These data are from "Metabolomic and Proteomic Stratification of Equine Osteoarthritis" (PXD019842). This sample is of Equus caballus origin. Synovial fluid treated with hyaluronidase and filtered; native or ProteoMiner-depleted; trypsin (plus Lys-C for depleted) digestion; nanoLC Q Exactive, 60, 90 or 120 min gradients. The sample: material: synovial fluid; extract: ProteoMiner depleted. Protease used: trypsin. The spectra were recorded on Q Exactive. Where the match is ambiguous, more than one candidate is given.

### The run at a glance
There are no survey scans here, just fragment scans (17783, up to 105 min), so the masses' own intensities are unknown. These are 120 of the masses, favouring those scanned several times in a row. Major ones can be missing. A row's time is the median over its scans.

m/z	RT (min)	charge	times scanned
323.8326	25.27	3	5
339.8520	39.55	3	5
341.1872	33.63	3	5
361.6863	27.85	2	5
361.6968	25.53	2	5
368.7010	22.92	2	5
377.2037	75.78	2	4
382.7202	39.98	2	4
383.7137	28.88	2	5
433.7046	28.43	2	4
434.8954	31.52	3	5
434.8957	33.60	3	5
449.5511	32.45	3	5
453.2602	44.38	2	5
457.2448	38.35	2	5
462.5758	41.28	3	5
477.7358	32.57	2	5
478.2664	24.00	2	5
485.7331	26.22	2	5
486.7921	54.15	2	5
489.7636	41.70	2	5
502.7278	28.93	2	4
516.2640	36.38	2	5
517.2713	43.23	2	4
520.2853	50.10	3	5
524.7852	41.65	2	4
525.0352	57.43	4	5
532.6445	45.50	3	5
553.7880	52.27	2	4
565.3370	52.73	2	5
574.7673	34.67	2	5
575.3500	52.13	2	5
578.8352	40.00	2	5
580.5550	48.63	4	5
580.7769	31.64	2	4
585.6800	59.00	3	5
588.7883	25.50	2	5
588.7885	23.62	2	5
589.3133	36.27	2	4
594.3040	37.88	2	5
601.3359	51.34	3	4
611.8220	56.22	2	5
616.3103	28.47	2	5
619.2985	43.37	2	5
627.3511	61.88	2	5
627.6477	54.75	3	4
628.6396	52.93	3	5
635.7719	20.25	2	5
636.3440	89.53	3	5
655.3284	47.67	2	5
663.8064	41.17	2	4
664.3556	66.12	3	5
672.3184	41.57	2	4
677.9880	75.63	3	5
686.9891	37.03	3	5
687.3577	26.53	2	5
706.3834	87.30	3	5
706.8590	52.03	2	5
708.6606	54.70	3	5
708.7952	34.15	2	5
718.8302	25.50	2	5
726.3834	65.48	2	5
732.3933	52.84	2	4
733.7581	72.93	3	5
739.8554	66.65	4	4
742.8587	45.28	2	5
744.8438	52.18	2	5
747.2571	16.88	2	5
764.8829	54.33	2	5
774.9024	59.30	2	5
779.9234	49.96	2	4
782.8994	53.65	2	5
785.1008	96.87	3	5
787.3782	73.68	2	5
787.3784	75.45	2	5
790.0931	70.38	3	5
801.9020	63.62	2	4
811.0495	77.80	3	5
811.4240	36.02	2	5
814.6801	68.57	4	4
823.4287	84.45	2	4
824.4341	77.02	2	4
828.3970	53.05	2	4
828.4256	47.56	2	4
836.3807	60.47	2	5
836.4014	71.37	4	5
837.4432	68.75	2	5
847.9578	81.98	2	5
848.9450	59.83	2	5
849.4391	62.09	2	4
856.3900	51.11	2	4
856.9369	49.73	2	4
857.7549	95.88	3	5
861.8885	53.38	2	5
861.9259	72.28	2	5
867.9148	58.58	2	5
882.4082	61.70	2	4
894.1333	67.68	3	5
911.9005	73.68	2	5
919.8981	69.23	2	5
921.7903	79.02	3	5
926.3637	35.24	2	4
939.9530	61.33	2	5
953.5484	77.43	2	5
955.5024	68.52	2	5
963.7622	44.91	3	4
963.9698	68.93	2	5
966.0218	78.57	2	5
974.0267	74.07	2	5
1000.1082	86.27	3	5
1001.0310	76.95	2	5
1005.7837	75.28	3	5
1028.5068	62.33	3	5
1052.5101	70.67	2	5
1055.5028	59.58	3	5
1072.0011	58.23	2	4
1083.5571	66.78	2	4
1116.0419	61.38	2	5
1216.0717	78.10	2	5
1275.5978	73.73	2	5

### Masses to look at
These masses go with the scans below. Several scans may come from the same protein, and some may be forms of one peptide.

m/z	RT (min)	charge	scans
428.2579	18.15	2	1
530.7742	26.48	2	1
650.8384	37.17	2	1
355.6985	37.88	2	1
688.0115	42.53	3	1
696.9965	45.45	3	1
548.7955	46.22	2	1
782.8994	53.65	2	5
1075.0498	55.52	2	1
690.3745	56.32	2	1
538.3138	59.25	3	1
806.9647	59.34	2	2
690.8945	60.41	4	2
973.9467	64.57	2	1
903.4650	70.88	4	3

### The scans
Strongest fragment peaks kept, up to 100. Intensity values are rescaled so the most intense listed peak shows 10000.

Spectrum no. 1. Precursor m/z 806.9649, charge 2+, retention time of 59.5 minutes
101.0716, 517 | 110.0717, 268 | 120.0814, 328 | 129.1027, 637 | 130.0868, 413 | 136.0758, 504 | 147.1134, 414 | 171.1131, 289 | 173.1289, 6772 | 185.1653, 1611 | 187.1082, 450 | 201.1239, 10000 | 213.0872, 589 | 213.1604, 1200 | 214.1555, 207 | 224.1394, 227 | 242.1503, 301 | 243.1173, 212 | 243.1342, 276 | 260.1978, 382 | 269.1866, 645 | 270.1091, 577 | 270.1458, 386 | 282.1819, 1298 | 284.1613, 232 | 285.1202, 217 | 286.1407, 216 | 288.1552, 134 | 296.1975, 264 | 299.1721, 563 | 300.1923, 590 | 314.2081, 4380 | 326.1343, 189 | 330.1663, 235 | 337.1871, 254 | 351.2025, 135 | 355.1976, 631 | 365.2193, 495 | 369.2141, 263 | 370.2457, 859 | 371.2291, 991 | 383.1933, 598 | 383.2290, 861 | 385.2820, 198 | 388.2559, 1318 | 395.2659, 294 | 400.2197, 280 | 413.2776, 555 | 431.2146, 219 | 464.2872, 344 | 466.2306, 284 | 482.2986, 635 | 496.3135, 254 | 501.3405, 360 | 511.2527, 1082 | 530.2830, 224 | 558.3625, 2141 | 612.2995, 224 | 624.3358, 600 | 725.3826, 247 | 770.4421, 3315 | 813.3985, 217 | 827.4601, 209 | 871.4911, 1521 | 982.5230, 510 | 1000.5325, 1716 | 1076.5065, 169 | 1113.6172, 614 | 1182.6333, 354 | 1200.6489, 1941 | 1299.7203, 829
Marked peaks: 101.0716 = immonium Q, 129.1027 = y1-H2O, 130.0868 = y1-NH3, 147.1134 = y1, 171.1131 = int. GI, 173.1289 = a2, 185.1653 = int. VI-CO, 187.1082 = int. VS, 201.1239 = b2, 213.0872 = int. PD, 213.1604 = int. VI, 214.1555 = int. IQ-CO, 242.1503 = int. IQ, 243.1342 = int. IE, 260.1978 = y2, 270.1091 = int. PDG, 282.1819 = int. IVS-H2O, 286.1407 = int. DGI, 296.1975 = b3-H2O, 299.1721 = int. GIQ, 300.1923 = int. IVS, 314.2081 = b3, 330.1663 = int. SIE, 370.2457 = y3-H2O, 371.2291 = y3-NH3, 383.1933 = int. PDGI, 385.2820 = a4, 388.2559 = y3, 395.2659 = b4-H2O, 413.2776 = b4, 431.2146 = int. SIET, 482.2986 = b5-H2O, 501.3405 = y4, 511.2527 = int. PDGIQ, 558.3625 = y5, 624.3358 = int. PDGIQI, 770.4421 = y7, 871.4911 = y8, 982.5230 = y9-H2O, 1000.5325 = y9, 1113.6172 = y10, 1182.6333 = y11-H2O, 1200.6489 = y11, 1299.7203 = y12
Likeliest peptide: TVIVSIETPDGIQIK
Confidence: 0.99
Source protein: Complement C3 (C3, A0A9L0RG95)

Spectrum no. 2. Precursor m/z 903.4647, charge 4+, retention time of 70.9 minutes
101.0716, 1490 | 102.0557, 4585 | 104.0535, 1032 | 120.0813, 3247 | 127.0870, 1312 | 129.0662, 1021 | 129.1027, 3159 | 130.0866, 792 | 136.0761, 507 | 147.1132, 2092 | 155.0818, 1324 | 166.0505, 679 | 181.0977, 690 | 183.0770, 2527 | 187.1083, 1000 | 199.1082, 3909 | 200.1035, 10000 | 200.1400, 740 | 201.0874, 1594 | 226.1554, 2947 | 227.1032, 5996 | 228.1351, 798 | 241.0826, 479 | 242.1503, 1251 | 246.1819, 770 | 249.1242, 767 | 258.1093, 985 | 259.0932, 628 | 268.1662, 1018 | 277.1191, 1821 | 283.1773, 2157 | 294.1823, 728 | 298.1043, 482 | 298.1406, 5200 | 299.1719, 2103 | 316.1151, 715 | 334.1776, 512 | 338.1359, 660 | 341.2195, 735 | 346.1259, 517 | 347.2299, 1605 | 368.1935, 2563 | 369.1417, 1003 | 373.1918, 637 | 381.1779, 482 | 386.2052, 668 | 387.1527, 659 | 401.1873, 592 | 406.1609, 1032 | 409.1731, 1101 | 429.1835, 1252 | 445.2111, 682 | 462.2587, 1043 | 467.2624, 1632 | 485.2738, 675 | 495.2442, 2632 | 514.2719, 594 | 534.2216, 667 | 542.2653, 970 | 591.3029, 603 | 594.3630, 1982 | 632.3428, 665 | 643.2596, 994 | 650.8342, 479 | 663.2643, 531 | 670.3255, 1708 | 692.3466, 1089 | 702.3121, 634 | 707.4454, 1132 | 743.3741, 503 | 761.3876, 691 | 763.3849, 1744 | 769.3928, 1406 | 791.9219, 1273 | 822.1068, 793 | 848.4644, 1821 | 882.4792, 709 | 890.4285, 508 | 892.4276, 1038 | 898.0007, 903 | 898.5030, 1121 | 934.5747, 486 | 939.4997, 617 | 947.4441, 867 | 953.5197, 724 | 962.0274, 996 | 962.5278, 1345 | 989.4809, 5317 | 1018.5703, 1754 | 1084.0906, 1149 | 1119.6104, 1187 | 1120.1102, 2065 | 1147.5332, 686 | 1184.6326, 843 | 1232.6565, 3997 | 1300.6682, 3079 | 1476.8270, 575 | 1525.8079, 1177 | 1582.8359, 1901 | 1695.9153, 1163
Marked peaks: 101.0716 = immonium Q, 102.0557 = immonium E, 104.0535 = immonium M, 120.0813 = immonium F, 127.0870 = int. GP-CO, 129.0662 = int. GA, 129.1027 = y1-H2O, 130.0866 = y1-NH3, 147.1132 = y1, 155.0818 = int. GP, 181.0977 = int. PT-H2O, 183.0770 = b2-NH3, 187.1083 = int. VS, 199.1082 = int. PT, 200.1035 = b2, 200.1400 = int. QV-CO, 201.0874 = int. AE, 226.1554 = int. PK, 227.1032 = int. EP, 228.1351 = int. QV, 241.0826 = int. EE-H2O, 242.1503 = int. LQ, 246.1819 = y2, 249.1242 = int. FE-CO, 258.1093 = int. EGA, 259.0932 = int. EE, 268.1662 = int. LGP, 277.1191 = int. FE, 283.1773 = int. GPK, 298.1043 = int. EEG-H2O, 298.1406 = int. AEP, 299.1719 = b3, 316.1151 = int. EEG, 334.1776 = int. SVF, 341.2195 = int. LQV, 346.1259 = int. TED, 347.2299 = y3, 368.1935 = b4-H2O, 373.1918 = y7-H2O^2+, 386.2052 = b4, 387.1527 = int. EEGA, 406.1609 = int. FEE, 429.1835 = int. PEAM, 445.2111 = int. EAML, 462.2587 = y4, 467.2624 = b5-H2O, 485.2738 = b5, 495.2442 = y9^2+, 542.2653 = int. PEAML, 591.3029 = y5, 632.3428 = b6, 643.2596 = int. PEATED, 650.8342 = y12^2+, 670.3255 = int. PEAMLQ, 692.3466 = y6, 743.3741 = b7-H2O, 761.3876 = b7, 763.3849 = y7, 791.9219 = y15^2+, 822.1068 = y23^3+, 848.4644 = y16^2+, 890.4285 = b8, 892.4276 = y8, 898.0007 = y17^2+, 898.5030 = y17^2+ isotope, 947.4441 = b9, 953.5197 = y18-NH3^2+, 962.0274 = y18^2+, 962.5278 = y18^2+ isotope, 989.4809 = y9, 1018.5703 = y19^2+, 1084.0906 = y20^2+, 1119.6104 = y21^2+, 1120.1102 = y21^2+ isotope, 1147.5332 = b11, 1232.6565 = y23^2+, 1300.6682 = y12, 1525.8079 = y14, 1582.8359 = y15, 1695.9153 = y16
Likeliest peptide: AQVSVFEEGAEPEAMLQVLGPKPTLPEATEDTVK
Confidence: 0.99
Source protein: Gelsolin (GSN, Q28372)

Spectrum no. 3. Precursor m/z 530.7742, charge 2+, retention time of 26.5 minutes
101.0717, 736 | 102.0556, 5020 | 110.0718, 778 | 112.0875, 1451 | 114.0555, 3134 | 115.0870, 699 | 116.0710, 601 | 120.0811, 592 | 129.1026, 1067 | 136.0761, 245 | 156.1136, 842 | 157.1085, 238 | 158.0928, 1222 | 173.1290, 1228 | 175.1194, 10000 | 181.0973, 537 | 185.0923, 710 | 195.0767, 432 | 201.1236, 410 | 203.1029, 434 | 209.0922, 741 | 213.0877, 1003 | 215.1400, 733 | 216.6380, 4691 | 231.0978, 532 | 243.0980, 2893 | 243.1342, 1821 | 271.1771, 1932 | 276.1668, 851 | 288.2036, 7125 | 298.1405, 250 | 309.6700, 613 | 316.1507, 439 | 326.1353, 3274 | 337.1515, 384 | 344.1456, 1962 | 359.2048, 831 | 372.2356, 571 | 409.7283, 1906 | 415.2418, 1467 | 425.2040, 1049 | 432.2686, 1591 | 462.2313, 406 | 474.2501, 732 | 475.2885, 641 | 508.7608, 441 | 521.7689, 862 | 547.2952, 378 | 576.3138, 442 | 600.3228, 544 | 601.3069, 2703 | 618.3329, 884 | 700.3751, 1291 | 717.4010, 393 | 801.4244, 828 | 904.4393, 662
Marked peaks: 102.0556 = immonium E, 112.0875 = immonium R-NH3, 114.0555 = b1, 157.1085 = y1-H2O, 158.0928 = y1-NH3, 173.1290 = int. TV-CO, 175.1194 = y1, 201.1236 = int. TV, 203.1029 = int. ET-CO, 213.0877 = int. ET-H2O, 231.0978 = int. ET, 243.0980 = b2, 309.6700 = y5^2+, 316.1507 = a3, 326.1353 = b3-H2O, 344.1456 = b3, 359.2048 = y6^2+, 409.7283 = y7^2+, 415.2418 = y3-NH3, 425.2040 = b4-H2O, 432.2686 = y3, 474.2501 = y8^2+, 521.7689 = p-H2O^2+, 547.2952 = y4, 600.3228 = y5-H2O, 601.3069 = y5-NH3, 618.3329 = y5, 700.3751 = y6-NH3, 717.4010 = y6, 801.4244 = y7-NH3
Likeliest peptide: (+42.01)-AETVADTRR
Confidence: 0.99
Source protein: Sorting nexin-3 (SNX3, F6VUD7)

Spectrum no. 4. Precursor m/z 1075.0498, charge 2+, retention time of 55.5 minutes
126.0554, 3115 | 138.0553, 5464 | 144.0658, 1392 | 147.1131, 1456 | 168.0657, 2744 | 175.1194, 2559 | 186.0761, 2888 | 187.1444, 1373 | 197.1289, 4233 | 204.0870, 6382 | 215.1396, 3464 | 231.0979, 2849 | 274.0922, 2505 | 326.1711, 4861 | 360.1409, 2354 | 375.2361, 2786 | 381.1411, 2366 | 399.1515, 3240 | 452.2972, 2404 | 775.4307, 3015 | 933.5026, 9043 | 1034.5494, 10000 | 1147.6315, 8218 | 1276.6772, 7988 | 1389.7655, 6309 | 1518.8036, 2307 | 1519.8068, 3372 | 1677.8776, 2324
Marked peaks: 175.1194 = y1, 187.1444 = a2, 197.1289 = b2-H2O, 215.1396 = b2, 231.0979 = int. TE, 326.1711 = b3-H2O, 360.1409 = int. TEE, 375.2361 = y3, 775.4307 = y7, 933.5026 = y9, 1034.5494 = y10, 1147.6315 = y11, 1276.6772 = y12, 1389.7655 = y13, 1518.8036 = y14, 1519.8068 = y14 isotope
Likeliest peptide: ITEEGTELELTGTGTIEVTR
Confidence: 0.99
Source protein: Alpha-2-macroglobulin (A2M, F6QAD8)

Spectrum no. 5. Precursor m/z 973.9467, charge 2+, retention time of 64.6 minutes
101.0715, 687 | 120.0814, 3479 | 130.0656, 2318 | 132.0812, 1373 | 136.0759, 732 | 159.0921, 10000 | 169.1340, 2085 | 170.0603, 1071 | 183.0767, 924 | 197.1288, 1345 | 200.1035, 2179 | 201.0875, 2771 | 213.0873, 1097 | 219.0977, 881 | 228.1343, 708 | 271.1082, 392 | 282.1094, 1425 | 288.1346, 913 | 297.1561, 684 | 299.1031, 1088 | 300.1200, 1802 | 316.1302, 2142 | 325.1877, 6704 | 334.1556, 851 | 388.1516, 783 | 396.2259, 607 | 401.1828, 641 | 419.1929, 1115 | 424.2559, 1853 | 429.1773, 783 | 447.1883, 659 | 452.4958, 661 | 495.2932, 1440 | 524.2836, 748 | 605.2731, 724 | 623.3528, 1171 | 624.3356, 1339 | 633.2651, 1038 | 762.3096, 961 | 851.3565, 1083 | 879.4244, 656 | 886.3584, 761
Marked peaks: 101.0715 = immonium Q, 120.0814 = immonium F, 159.0921 = immonium W, 183.0767 = b2-NH3, 200.1035 = b2, 201.0875 = y2-H2O, 219.0977 = y2, 282.1094 = int. PDS-H2O, 297.1561 = b3, 300.1200 = int. PDS, 325.1877 = int. QPV, 396.2259 = b4, 424.2559 = int. PVQV, 447.1883 = int. PDSF, 495.2932 = int. PVQVA, 524.2836 = b5, 623.3528 = b6, 624.3356 = int. PVQVAE, 633.2651 = int. PDSFW, 762.3096 = int. PDSFWE, 851.3565 = y7
Likeliest peptide: AQPVQVAEGSEPDSFWEA
Confidence: 0.90
Source protein: Gelsolin (GSN, Q28372)

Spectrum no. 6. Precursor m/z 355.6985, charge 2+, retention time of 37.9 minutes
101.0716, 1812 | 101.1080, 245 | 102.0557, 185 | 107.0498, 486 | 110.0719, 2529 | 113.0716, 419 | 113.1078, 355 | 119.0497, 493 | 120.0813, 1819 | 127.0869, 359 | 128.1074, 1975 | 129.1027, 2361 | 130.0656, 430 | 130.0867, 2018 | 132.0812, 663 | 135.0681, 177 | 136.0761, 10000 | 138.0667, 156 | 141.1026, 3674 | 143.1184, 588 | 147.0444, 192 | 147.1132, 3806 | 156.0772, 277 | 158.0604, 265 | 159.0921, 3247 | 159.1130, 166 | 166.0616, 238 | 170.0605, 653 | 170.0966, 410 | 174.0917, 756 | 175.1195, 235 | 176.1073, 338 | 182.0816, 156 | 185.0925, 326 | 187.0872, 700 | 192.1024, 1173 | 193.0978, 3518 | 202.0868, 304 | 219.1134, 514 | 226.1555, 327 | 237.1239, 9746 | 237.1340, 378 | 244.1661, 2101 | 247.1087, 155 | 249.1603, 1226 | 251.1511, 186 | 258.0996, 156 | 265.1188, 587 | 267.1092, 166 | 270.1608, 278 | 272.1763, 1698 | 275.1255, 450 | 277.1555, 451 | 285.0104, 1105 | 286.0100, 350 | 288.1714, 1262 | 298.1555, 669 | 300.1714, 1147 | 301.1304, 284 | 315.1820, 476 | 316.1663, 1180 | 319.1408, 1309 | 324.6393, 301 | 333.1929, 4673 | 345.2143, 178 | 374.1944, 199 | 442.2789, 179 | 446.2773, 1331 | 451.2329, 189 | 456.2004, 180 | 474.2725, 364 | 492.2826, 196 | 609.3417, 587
Marked peaks: -
Likeliest peptide: not identified

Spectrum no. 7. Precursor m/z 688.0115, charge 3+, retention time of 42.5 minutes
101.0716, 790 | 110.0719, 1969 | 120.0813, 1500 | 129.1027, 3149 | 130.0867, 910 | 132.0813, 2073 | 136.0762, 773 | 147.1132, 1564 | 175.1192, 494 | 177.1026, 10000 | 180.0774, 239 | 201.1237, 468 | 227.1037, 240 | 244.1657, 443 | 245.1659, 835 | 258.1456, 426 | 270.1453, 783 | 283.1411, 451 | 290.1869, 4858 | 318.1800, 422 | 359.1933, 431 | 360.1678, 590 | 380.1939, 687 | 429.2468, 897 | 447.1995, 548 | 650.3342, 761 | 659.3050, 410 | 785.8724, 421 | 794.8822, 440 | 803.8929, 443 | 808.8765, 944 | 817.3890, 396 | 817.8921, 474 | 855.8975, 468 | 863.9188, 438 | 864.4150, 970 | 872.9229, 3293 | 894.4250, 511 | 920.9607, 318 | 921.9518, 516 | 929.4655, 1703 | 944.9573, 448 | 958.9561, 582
Marked peaks: 101.0716 = immonium Q, 120.0813 = immonium F, 129.1027 = y1-H2O, 130.0867 = y1-NH3, 147.1132 = y1, 177.1026 = a1, 201.1237 = int. LS, 227.1037 = int. EP, 258.1456 = y2-NH3, 283.1411 = int. PGQ, 290.1869 = a2, 318.1800 = b2, 429.2468 = y4, 650.3342 = y10^2+, 808.8765 = b13-NH3^2+, 817.3890 = b13^2+, 817.8921 = b13^2+ isotope, 863.9188 = y15-H2O^2+, 864.4150 = y15-NH3^2+, 872.9229 = y15^2+, 894.4250 = b15^2+, 920.9607 = y16-NH3^2+, 929.4655 = y16^2+
Likeliest peptide: (+57.02)-FLSAATDRNRWEEPGQK
Confidence: 0.40
Source protein: Complement C3 (C3, A0A9L0RG95), if the peptide is right

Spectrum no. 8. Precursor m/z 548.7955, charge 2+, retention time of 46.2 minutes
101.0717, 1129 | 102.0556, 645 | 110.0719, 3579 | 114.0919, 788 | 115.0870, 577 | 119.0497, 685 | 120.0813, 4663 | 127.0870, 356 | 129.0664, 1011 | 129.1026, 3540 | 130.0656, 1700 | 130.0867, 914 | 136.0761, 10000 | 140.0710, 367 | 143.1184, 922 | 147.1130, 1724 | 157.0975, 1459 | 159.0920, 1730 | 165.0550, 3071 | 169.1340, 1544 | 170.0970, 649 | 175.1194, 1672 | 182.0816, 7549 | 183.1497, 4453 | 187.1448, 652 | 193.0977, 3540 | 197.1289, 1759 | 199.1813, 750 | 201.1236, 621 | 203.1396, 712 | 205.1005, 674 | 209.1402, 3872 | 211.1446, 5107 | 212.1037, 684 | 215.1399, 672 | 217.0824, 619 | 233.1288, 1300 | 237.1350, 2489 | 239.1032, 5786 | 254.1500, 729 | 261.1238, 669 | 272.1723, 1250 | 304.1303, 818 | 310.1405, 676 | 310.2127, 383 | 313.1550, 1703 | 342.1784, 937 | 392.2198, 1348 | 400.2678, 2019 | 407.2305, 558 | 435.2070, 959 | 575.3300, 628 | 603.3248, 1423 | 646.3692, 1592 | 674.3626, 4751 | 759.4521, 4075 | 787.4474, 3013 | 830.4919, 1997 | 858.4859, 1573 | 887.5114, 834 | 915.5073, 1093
Marked peaks: 136.0761 = immonium Y, 182.0816 = y1, 237.1350 = b2-NH3, 239.1032 = y2, 310.1405 = y3, 575.3300 = a5, 603.3248 = b5, 646.3692 = a6, 674.3626 = b6, 759.4521 = a7, 787.4474 = b7, 830.4919 = a8, 858.4859 = b8, 887.5114 = a9, 915.5073 = b9
Likeliest peptide: RPYSVAIAGY
Confidence: 0.99
Source protein: Complement C3 (C3, A0A9L0RG95)

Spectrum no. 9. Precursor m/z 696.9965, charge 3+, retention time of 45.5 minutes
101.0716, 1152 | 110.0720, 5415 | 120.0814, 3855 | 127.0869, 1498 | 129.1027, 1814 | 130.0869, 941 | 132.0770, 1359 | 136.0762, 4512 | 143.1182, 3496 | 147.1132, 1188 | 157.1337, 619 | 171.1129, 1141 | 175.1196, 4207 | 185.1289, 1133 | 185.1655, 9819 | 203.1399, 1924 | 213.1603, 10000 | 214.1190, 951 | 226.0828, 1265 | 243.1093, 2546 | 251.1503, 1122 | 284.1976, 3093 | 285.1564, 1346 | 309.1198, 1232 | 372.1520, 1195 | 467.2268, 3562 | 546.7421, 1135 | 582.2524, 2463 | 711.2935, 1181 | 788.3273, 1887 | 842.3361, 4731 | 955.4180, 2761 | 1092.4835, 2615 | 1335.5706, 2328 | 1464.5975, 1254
Marked peaks: 101.0716 = immonium Q, 110.0720 = immonium H, 136.0762 = immonium Y, 143.1182 = int. AV-CO, 157.1337 = int. LA-CO, 171.1129 = int. AV, 175.1196 = y1, 185.1289 = int. LA, 185.1655 = a2, 213.1603 = b2, 214.1190 = int. VN, 243.1093 = int. NQ, 251.1503 = int. HL, 284.1976 = b3, 285.1564 = int. AVN, 372.1520 = int. NQE, 467.2268 = y3, 546.7421 = y8^2+, 582.2524 = y4, 711.2935 = y5, 788.3273 = y12-NH3^2+, 842.3361 = y6, 955.4180 = y7, 1092.4835 = y8, 1335.5706 = y10, 1464.5975 = y11
Likeliest peptide: VLAVNQENEHLMEDYER
Confidence: 0.99
Source protein: F-actin cross-linking protein (ACTN4, A0A3Q2GVL2)

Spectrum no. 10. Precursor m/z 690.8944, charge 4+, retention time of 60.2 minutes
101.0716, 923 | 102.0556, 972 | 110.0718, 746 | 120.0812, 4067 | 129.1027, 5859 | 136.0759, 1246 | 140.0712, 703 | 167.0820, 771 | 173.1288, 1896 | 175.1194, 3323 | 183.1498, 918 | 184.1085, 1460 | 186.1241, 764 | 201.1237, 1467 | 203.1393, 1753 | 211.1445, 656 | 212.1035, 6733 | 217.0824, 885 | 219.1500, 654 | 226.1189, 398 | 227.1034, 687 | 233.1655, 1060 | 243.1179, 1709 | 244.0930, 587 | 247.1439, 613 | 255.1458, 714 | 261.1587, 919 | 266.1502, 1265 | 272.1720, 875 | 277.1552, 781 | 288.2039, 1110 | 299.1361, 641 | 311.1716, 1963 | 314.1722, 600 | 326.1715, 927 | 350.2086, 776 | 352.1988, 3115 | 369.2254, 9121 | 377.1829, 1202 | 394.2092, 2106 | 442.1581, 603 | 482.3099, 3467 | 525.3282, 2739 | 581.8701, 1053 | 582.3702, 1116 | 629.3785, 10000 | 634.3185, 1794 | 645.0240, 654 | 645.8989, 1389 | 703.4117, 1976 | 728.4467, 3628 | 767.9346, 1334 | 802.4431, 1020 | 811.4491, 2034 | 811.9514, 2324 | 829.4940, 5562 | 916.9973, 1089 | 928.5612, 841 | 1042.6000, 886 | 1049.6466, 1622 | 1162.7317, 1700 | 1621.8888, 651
Marked peaks: 101.0716 = immonium Q, 102.0556 = immonium E, 120.0812 = immonium F, 173.1288 = int. VT-CO, 175.1194 = y1, 184.1085 = int. PN-CO, 201.1237 = int. VT, 211.1445 = b2-NH3, 212.1035 = int. PN, 217.0824 = int. ES, 219.1500 = int. VF-CO, 226.1189 = int. PQ, 233.1655 = int. FI-CO, 244.0930 = int. QD, 247.1439 = int. VF, 255.1458 = y2-NH3, 261.1587 = int. FI, 272.1720 = y2, 299.1361 = int. SPN, 311.1716 = int. PNV, 352.1988 = y3-NH3, 369.2254 = y3, 482.3099 = y4, 525.3282 = b9^2+, 581.8701 = b10^2+, 582.3702 = b10^2+ isotope, 629.3785 = y5, 645.8989 = b11^2+, 703.4117 = b12^2+, 728.4467 = y6, 767.9346 = b13^2+, 802.4431 = b14-H2O^2+, 811.4491 = b14^2+, 811.9514 = b14^2+ isotope, 829.4940 = y7, 916.9973 = b16^2+, 928.5612 = y8, 1042.6000 = y9, 1049.6466 = b9, 1162.7317 = b10, 1621.8888 = b14
Likeliest peptide: KVEVRPQVLIQDESPNVTVFIPPR
Confidence: 0.99
Source protein: Ig mu chain C region (IGHM, A0A3Q2H908)

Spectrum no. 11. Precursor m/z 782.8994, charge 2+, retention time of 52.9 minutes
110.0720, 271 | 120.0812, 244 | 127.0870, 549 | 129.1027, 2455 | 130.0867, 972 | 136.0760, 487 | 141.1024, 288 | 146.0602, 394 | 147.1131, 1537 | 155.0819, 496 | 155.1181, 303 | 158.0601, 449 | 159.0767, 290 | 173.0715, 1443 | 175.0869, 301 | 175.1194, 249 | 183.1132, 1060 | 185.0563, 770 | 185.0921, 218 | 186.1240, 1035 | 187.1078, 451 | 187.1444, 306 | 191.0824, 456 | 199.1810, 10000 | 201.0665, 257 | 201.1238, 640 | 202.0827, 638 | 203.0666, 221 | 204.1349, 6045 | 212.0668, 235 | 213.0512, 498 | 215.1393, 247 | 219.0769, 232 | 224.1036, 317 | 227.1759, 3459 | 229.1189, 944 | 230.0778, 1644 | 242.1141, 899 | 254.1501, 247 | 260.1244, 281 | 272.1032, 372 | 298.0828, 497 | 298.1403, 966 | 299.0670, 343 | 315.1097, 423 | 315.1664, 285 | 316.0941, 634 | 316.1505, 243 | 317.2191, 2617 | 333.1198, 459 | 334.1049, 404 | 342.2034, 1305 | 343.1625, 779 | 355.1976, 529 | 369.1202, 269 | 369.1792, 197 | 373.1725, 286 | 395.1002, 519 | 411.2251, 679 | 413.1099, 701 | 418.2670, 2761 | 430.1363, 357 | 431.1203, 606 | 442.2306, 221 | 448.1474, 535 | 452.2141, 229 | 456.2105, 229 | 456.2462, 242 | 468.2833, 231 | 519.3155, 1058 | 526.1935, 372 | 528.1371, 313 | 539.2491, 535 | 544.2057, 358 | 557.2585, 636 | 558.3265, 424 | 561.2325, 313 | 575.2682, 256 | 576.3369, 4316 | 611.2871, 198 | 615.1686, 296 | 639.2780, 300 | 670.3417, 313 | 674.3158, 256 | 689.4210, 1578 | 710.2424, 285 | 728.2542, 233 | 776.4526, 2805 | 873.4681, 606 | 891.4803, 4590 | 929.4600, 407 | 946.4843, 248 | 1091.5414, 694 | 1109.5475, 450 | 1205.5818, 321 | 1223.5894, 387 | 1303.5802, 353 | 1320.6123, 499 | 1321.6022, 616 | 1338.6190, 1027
Marked peaks: -
Likeliest peptide: unidentified

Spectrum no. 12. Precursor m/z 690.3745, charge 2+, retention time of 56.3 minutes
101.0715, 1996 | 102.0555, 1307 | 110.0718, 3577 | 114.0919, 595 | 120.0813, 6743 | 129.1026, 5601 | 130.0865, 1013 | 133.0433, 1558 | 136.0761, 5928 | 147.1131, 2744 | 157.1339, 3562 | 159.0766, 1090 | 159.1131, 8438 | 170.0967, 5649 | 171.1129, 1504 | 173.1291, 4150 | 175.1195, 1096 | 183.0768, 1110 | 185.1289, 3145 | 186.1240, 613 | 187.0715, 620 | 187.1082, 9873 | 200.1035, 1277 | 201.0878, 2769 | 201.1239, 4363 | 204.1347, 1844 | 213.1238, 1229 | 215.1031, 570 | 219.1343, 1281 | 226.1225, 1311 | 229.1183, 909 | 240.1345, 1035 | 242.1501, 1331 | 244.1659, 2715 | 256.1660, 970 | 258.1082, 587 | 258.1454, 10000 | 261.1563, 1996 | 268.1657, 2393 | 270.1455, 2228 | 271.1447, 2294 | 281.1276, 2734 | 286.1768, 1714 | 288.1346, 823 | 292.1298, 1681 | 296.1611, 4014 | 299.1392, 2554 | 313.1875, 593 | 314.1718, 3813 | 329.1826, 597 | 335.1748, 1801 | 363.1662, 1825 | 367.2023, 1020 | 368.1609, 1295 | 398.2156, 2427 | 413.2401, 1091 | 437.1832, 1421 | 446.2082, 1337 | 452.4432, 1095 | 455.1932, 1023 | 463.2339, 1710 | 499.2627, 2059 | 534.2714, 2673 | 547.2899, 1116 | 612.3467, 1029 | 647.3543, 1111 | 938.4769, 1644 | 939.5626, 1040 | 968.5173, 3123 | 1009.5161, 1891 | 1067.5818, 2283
Marked peaks: 101.0715 = immonium Q, 129.1026 = y1-H2O, 130.0865 = y1-NH3, 136.0761 = immonium Y, 147.1131 = y1, 159.1131 = a2, 186.1240 = y2-H2O, 187.1082 = b2, 204.1347 = y2, 240.1345 = b3-H2O, 242.1501 = int. IAG, 256.1660 = int. AIA, 258.1454 = b3, 292.1298 = int. AGY, 313.1875 = int. LAQ, 335.1748 = y3, 363.1662 = int. AGYA, 446.2082 = y4-NH3, 463.2339 = y4, 534.2714 = y5, 647.3543 = y6, 938.4769 = y9, 1009.5161 = y10
Likeliest peptide: SVAIAGYALAQMGK
Confidence: 0.99
Source protein: Complement C3 (C3, A0A9L0RG95)

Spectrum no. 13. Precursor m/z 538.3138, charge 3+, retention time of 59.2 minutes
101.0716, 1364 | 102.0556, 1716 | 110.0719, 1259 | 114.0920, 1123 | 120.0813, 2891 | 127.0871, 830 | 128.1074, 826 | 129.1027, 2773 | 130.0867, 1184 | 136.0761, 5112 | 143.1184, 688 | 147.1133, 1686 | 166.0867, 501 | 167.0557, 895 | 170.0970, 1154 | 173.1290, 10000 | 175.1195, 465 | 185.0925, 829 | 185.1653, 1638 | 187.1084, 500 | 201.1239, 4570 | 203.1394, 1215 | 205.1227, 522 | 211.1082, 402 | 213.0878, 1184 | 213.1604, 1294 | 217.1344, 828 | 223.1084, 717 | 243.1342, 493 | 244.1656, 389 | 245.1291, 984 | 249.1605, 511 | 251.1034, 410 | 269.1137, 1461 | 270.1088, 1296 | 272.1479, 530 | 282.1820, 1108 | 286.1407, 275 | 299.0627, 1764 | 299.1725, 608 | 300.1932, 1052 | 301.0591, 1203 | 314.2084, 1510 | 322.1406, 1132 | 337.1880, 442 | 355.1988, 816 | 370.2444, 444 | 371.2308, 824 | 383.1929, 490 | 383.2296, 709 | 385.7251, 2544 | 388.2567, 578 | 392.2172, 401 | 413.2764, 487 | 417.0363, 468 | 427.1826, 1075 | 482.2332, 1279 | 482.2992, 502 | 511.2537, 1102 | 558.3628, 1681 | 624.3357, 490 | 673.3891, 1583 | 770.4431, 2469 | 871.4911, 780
Same neutral mass as scan 1, at another charge and at about the same time. Recurring here: that scan's b2, b3, b4, y1, y3, y5, y7 and y8.
Marked peaks: 101.0716 = immonium Q, 102.0556 = immonium E, 129.1027 = y1-H2O, 130.0867 = y1-NH3, 147.1133 = y1, 173.1290 = a2, 201.1239 = b2, 270.1088 = int. PDG, 282.1820 = int. IVS-H2O, 286.1407 = int. DGI, 299.1725 = int. GIQ, 300.1932 = int. IVS, 314.2084 = b3, 370.2444 = y3-H2O, 371.2308 = y3-NH3, 383.1929 = int. PDGI, 385.7251 = y7^2+, 388.2567 = y3, 413.2764 = b4, 482.2992 = b5-H2O, 511.2537 = int. PDGIQ, 558.3628 = y5, 624.3357 = int. PDGIQI, 673.3891 = y6, 770.4431 = y7, 871.4911 = y8
Likeliest peptide: TVIVSIETPDGIQIK
Confidence: 0.99
Source protein: Complement C3 (C3, A0A9L0RG95)

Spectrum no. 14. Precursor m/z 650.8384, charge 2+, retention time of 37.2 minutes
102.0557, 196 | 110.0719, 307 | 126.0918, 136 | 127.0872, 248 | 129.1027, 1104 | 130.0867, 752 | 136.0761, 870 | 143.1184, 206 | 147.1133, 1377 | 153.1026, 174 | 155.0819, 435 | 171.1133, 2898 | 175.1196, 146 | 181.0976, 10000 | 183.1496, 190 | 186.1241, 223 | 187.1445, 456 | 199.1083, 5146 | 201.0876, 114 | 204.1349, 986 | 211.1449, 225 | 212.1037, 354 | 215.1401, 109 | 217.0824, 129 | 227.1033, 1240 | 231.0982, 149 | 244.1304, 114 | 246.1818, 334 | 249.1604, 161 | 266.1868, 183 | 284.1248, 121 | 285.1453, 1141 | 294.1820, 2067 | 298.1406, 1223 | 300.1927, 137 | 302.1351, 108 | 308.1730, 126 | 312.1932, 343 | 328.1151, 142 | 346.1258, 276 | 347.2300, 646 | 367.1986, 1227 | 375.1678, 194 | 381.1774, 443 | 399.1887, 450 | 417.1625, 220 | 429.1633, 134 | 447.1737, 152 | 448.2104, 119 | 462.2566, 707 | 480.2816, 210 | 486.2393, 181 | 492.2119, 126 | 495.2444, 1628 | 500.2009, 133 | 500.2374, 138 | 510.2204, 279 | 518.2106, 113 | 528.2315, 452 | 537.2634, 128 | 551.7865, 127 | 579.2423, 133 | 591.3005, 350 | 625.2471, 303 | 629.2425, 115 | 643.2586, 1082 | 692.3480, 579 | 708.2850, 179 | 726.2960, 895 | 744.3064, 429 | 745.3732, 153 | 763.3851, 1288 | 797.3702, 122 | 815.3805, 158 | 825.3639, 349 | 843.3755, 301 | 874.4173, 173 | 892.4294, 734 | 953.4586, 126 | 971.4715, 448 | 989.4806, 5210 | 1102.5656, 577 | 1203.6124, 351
Against scan 2, the neutral mass is about 2310.17 Da lighter. Shared peaks include that scan's y3, y4, y5, y6, y7, y8, y9 and y9^2+.
Marked peaks: 102.0557 = immonium E, 129.1027 = y1-H2O, 130.0867 = y1-NH3, 147.1133 = y1, 171.1133 = a2, 181.0976 = b2-H2O, 183.1496 = int. LP-CO, 187.1445 = int. TL-CO, 199.1083 = b2, 201.0876 = int. EA, 211.1449 = int. LP, 215.1401 = int. TL, 217.0824 = int. DT, 227.1033 = int. PE, 231.0982 = int. TE, 246.1818 = y2, 284.1248 = int. EAT-H2O, 294.1820 = b3-H2O, 298.1406 = int. PEA, 302.1351 = int. EAT, 312.1932 = b3, 328.1151 = int. TED-H2O, 346.1258 = int. TED, 347.2300 = y3, 399.1887 = int. PEAT, 417.1625 = int. ATED, 447.1737 = int. TEDT, 462.2566 = y4, 486.2393 = y9-H2O^2+, 495.2444 = y9^2+, 528.2315 = int. PEATE, 551.7865 = y10^2+, 591.3005 = y5, 643.2586 = int. PEATED, 692.3480 = y6, 745.3732 = y7-H2O, 763.3851 = y7, 874.4173 = y8-H2O, 892.4294 = y8, 971.4715 = y9-H2O, 989.4806 = y9, 1102.5656 = y10, 1203.6124 = y11
Likeliest peptide: PTLPEATEDTVK
Confidence: 0.99
Source protein: Gelsolin (GSN, Q28372)

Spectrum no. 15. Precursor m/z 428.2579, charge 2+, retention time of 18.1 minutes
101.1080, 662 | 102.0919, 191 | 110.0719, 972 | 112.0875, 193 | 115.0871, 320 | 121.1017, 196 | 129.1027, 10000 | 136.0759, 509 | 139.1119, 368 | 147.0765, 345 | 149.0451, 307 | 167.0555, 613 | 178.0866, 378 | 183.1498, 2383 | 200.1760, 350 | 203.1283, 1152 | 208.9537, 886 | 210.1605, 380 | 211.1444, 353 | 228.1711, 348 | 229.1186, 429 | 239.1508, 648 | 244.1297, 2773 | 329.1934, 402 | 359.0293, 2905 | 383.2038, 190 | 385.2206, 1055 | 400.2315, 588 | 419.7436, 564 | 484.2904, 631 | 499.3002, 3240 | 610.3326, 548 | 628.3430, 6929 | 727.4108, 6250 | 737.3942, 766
Marked peaks: 101.1080 = a1, 112.0875 = immonium R-NH3, 147.0765 = y1, 200.1760 = a2, 210.1605 = b2-H2O, 211.1444 = b2-NH3, 228.1711 = b2, 229.1186 = int. VE, 244.1297 = y2, 383.2038 = y3-NH3, 385.2206 = int. EVR, 400.2315 = y3, 419.7436 = p-NH3^2+, 484.2904 = int. VEVR, 499.3002 = y4, 610.3326 = y5-H2O, 628.3430 = y5, 727.4108 = y6
Likeliest peptide: KVEVRPQ
Confidence: 0.99
Source protein: Ig mu chain C region (IGHM, A0A3Q2H908)

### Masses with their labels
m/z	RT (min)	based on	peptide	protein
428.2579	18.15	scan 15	KVEVRPQ	IGHM
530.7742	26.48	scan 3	(+42.01)-AETVADTRR	SNX3
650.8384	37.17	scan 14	PTLPEATEDTVK	GSN
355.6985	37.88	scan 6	unknown	-
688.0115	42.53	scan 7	(+57.02)-FLSAATDRNRWEEPGQK (only a guess)	Complement C3 (A0A9L0RG95), if the peptide is right
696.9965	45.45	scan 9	VLAVNQENEHLMEDYER	ACTN4
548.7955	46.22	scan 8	RPYSVAIAGY	Complement C3 (A0A9L0RG95)
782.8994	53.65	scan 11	unknown	-
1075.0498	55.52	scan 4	ITEEGTELELTGTGTIEVTR	A2M
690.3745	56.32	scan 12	SVAIAGYALAQMGK	Complement C3 (A0A9L0RG95)
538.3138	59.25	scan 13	TVIVSIETPDGIQIK	Complement C3 (A0A9L0RG95)
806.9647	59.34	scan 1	TVIVSIETPDGIQIK	Complement C3 (A0A9L0RG95)
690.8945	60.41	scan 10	KVEVRPQVLIQDESPNVTVFIPPR	IGHM
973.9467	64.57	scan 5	AQPVQVAEGSEPDSFWEA	GSN
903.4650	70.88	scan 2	AQVSVFEEGAEPEAMLQVLGPKPTLPEATEDTVK	GSN

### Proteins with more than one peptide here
- Scans 1, 8, 12 and 13: 3 peptides of Complement C3 (C3, A0A9L0RG95). These scans cover residues 235-249 and 1258-1274 of its 1736 residues. Scan 7 may belong here too.
- Scans 2, 5 and 14: 3 peptides of Gelsolin (GSN, Q28372). These scans cover residues 205-238 and 576-593 of its 731 residues.
- Scans 10 and 15: 2 peptides of Ig mu chain C region (IGHM, A0A3Q2H908). These scans cover residues 223-246 of its 601 residues.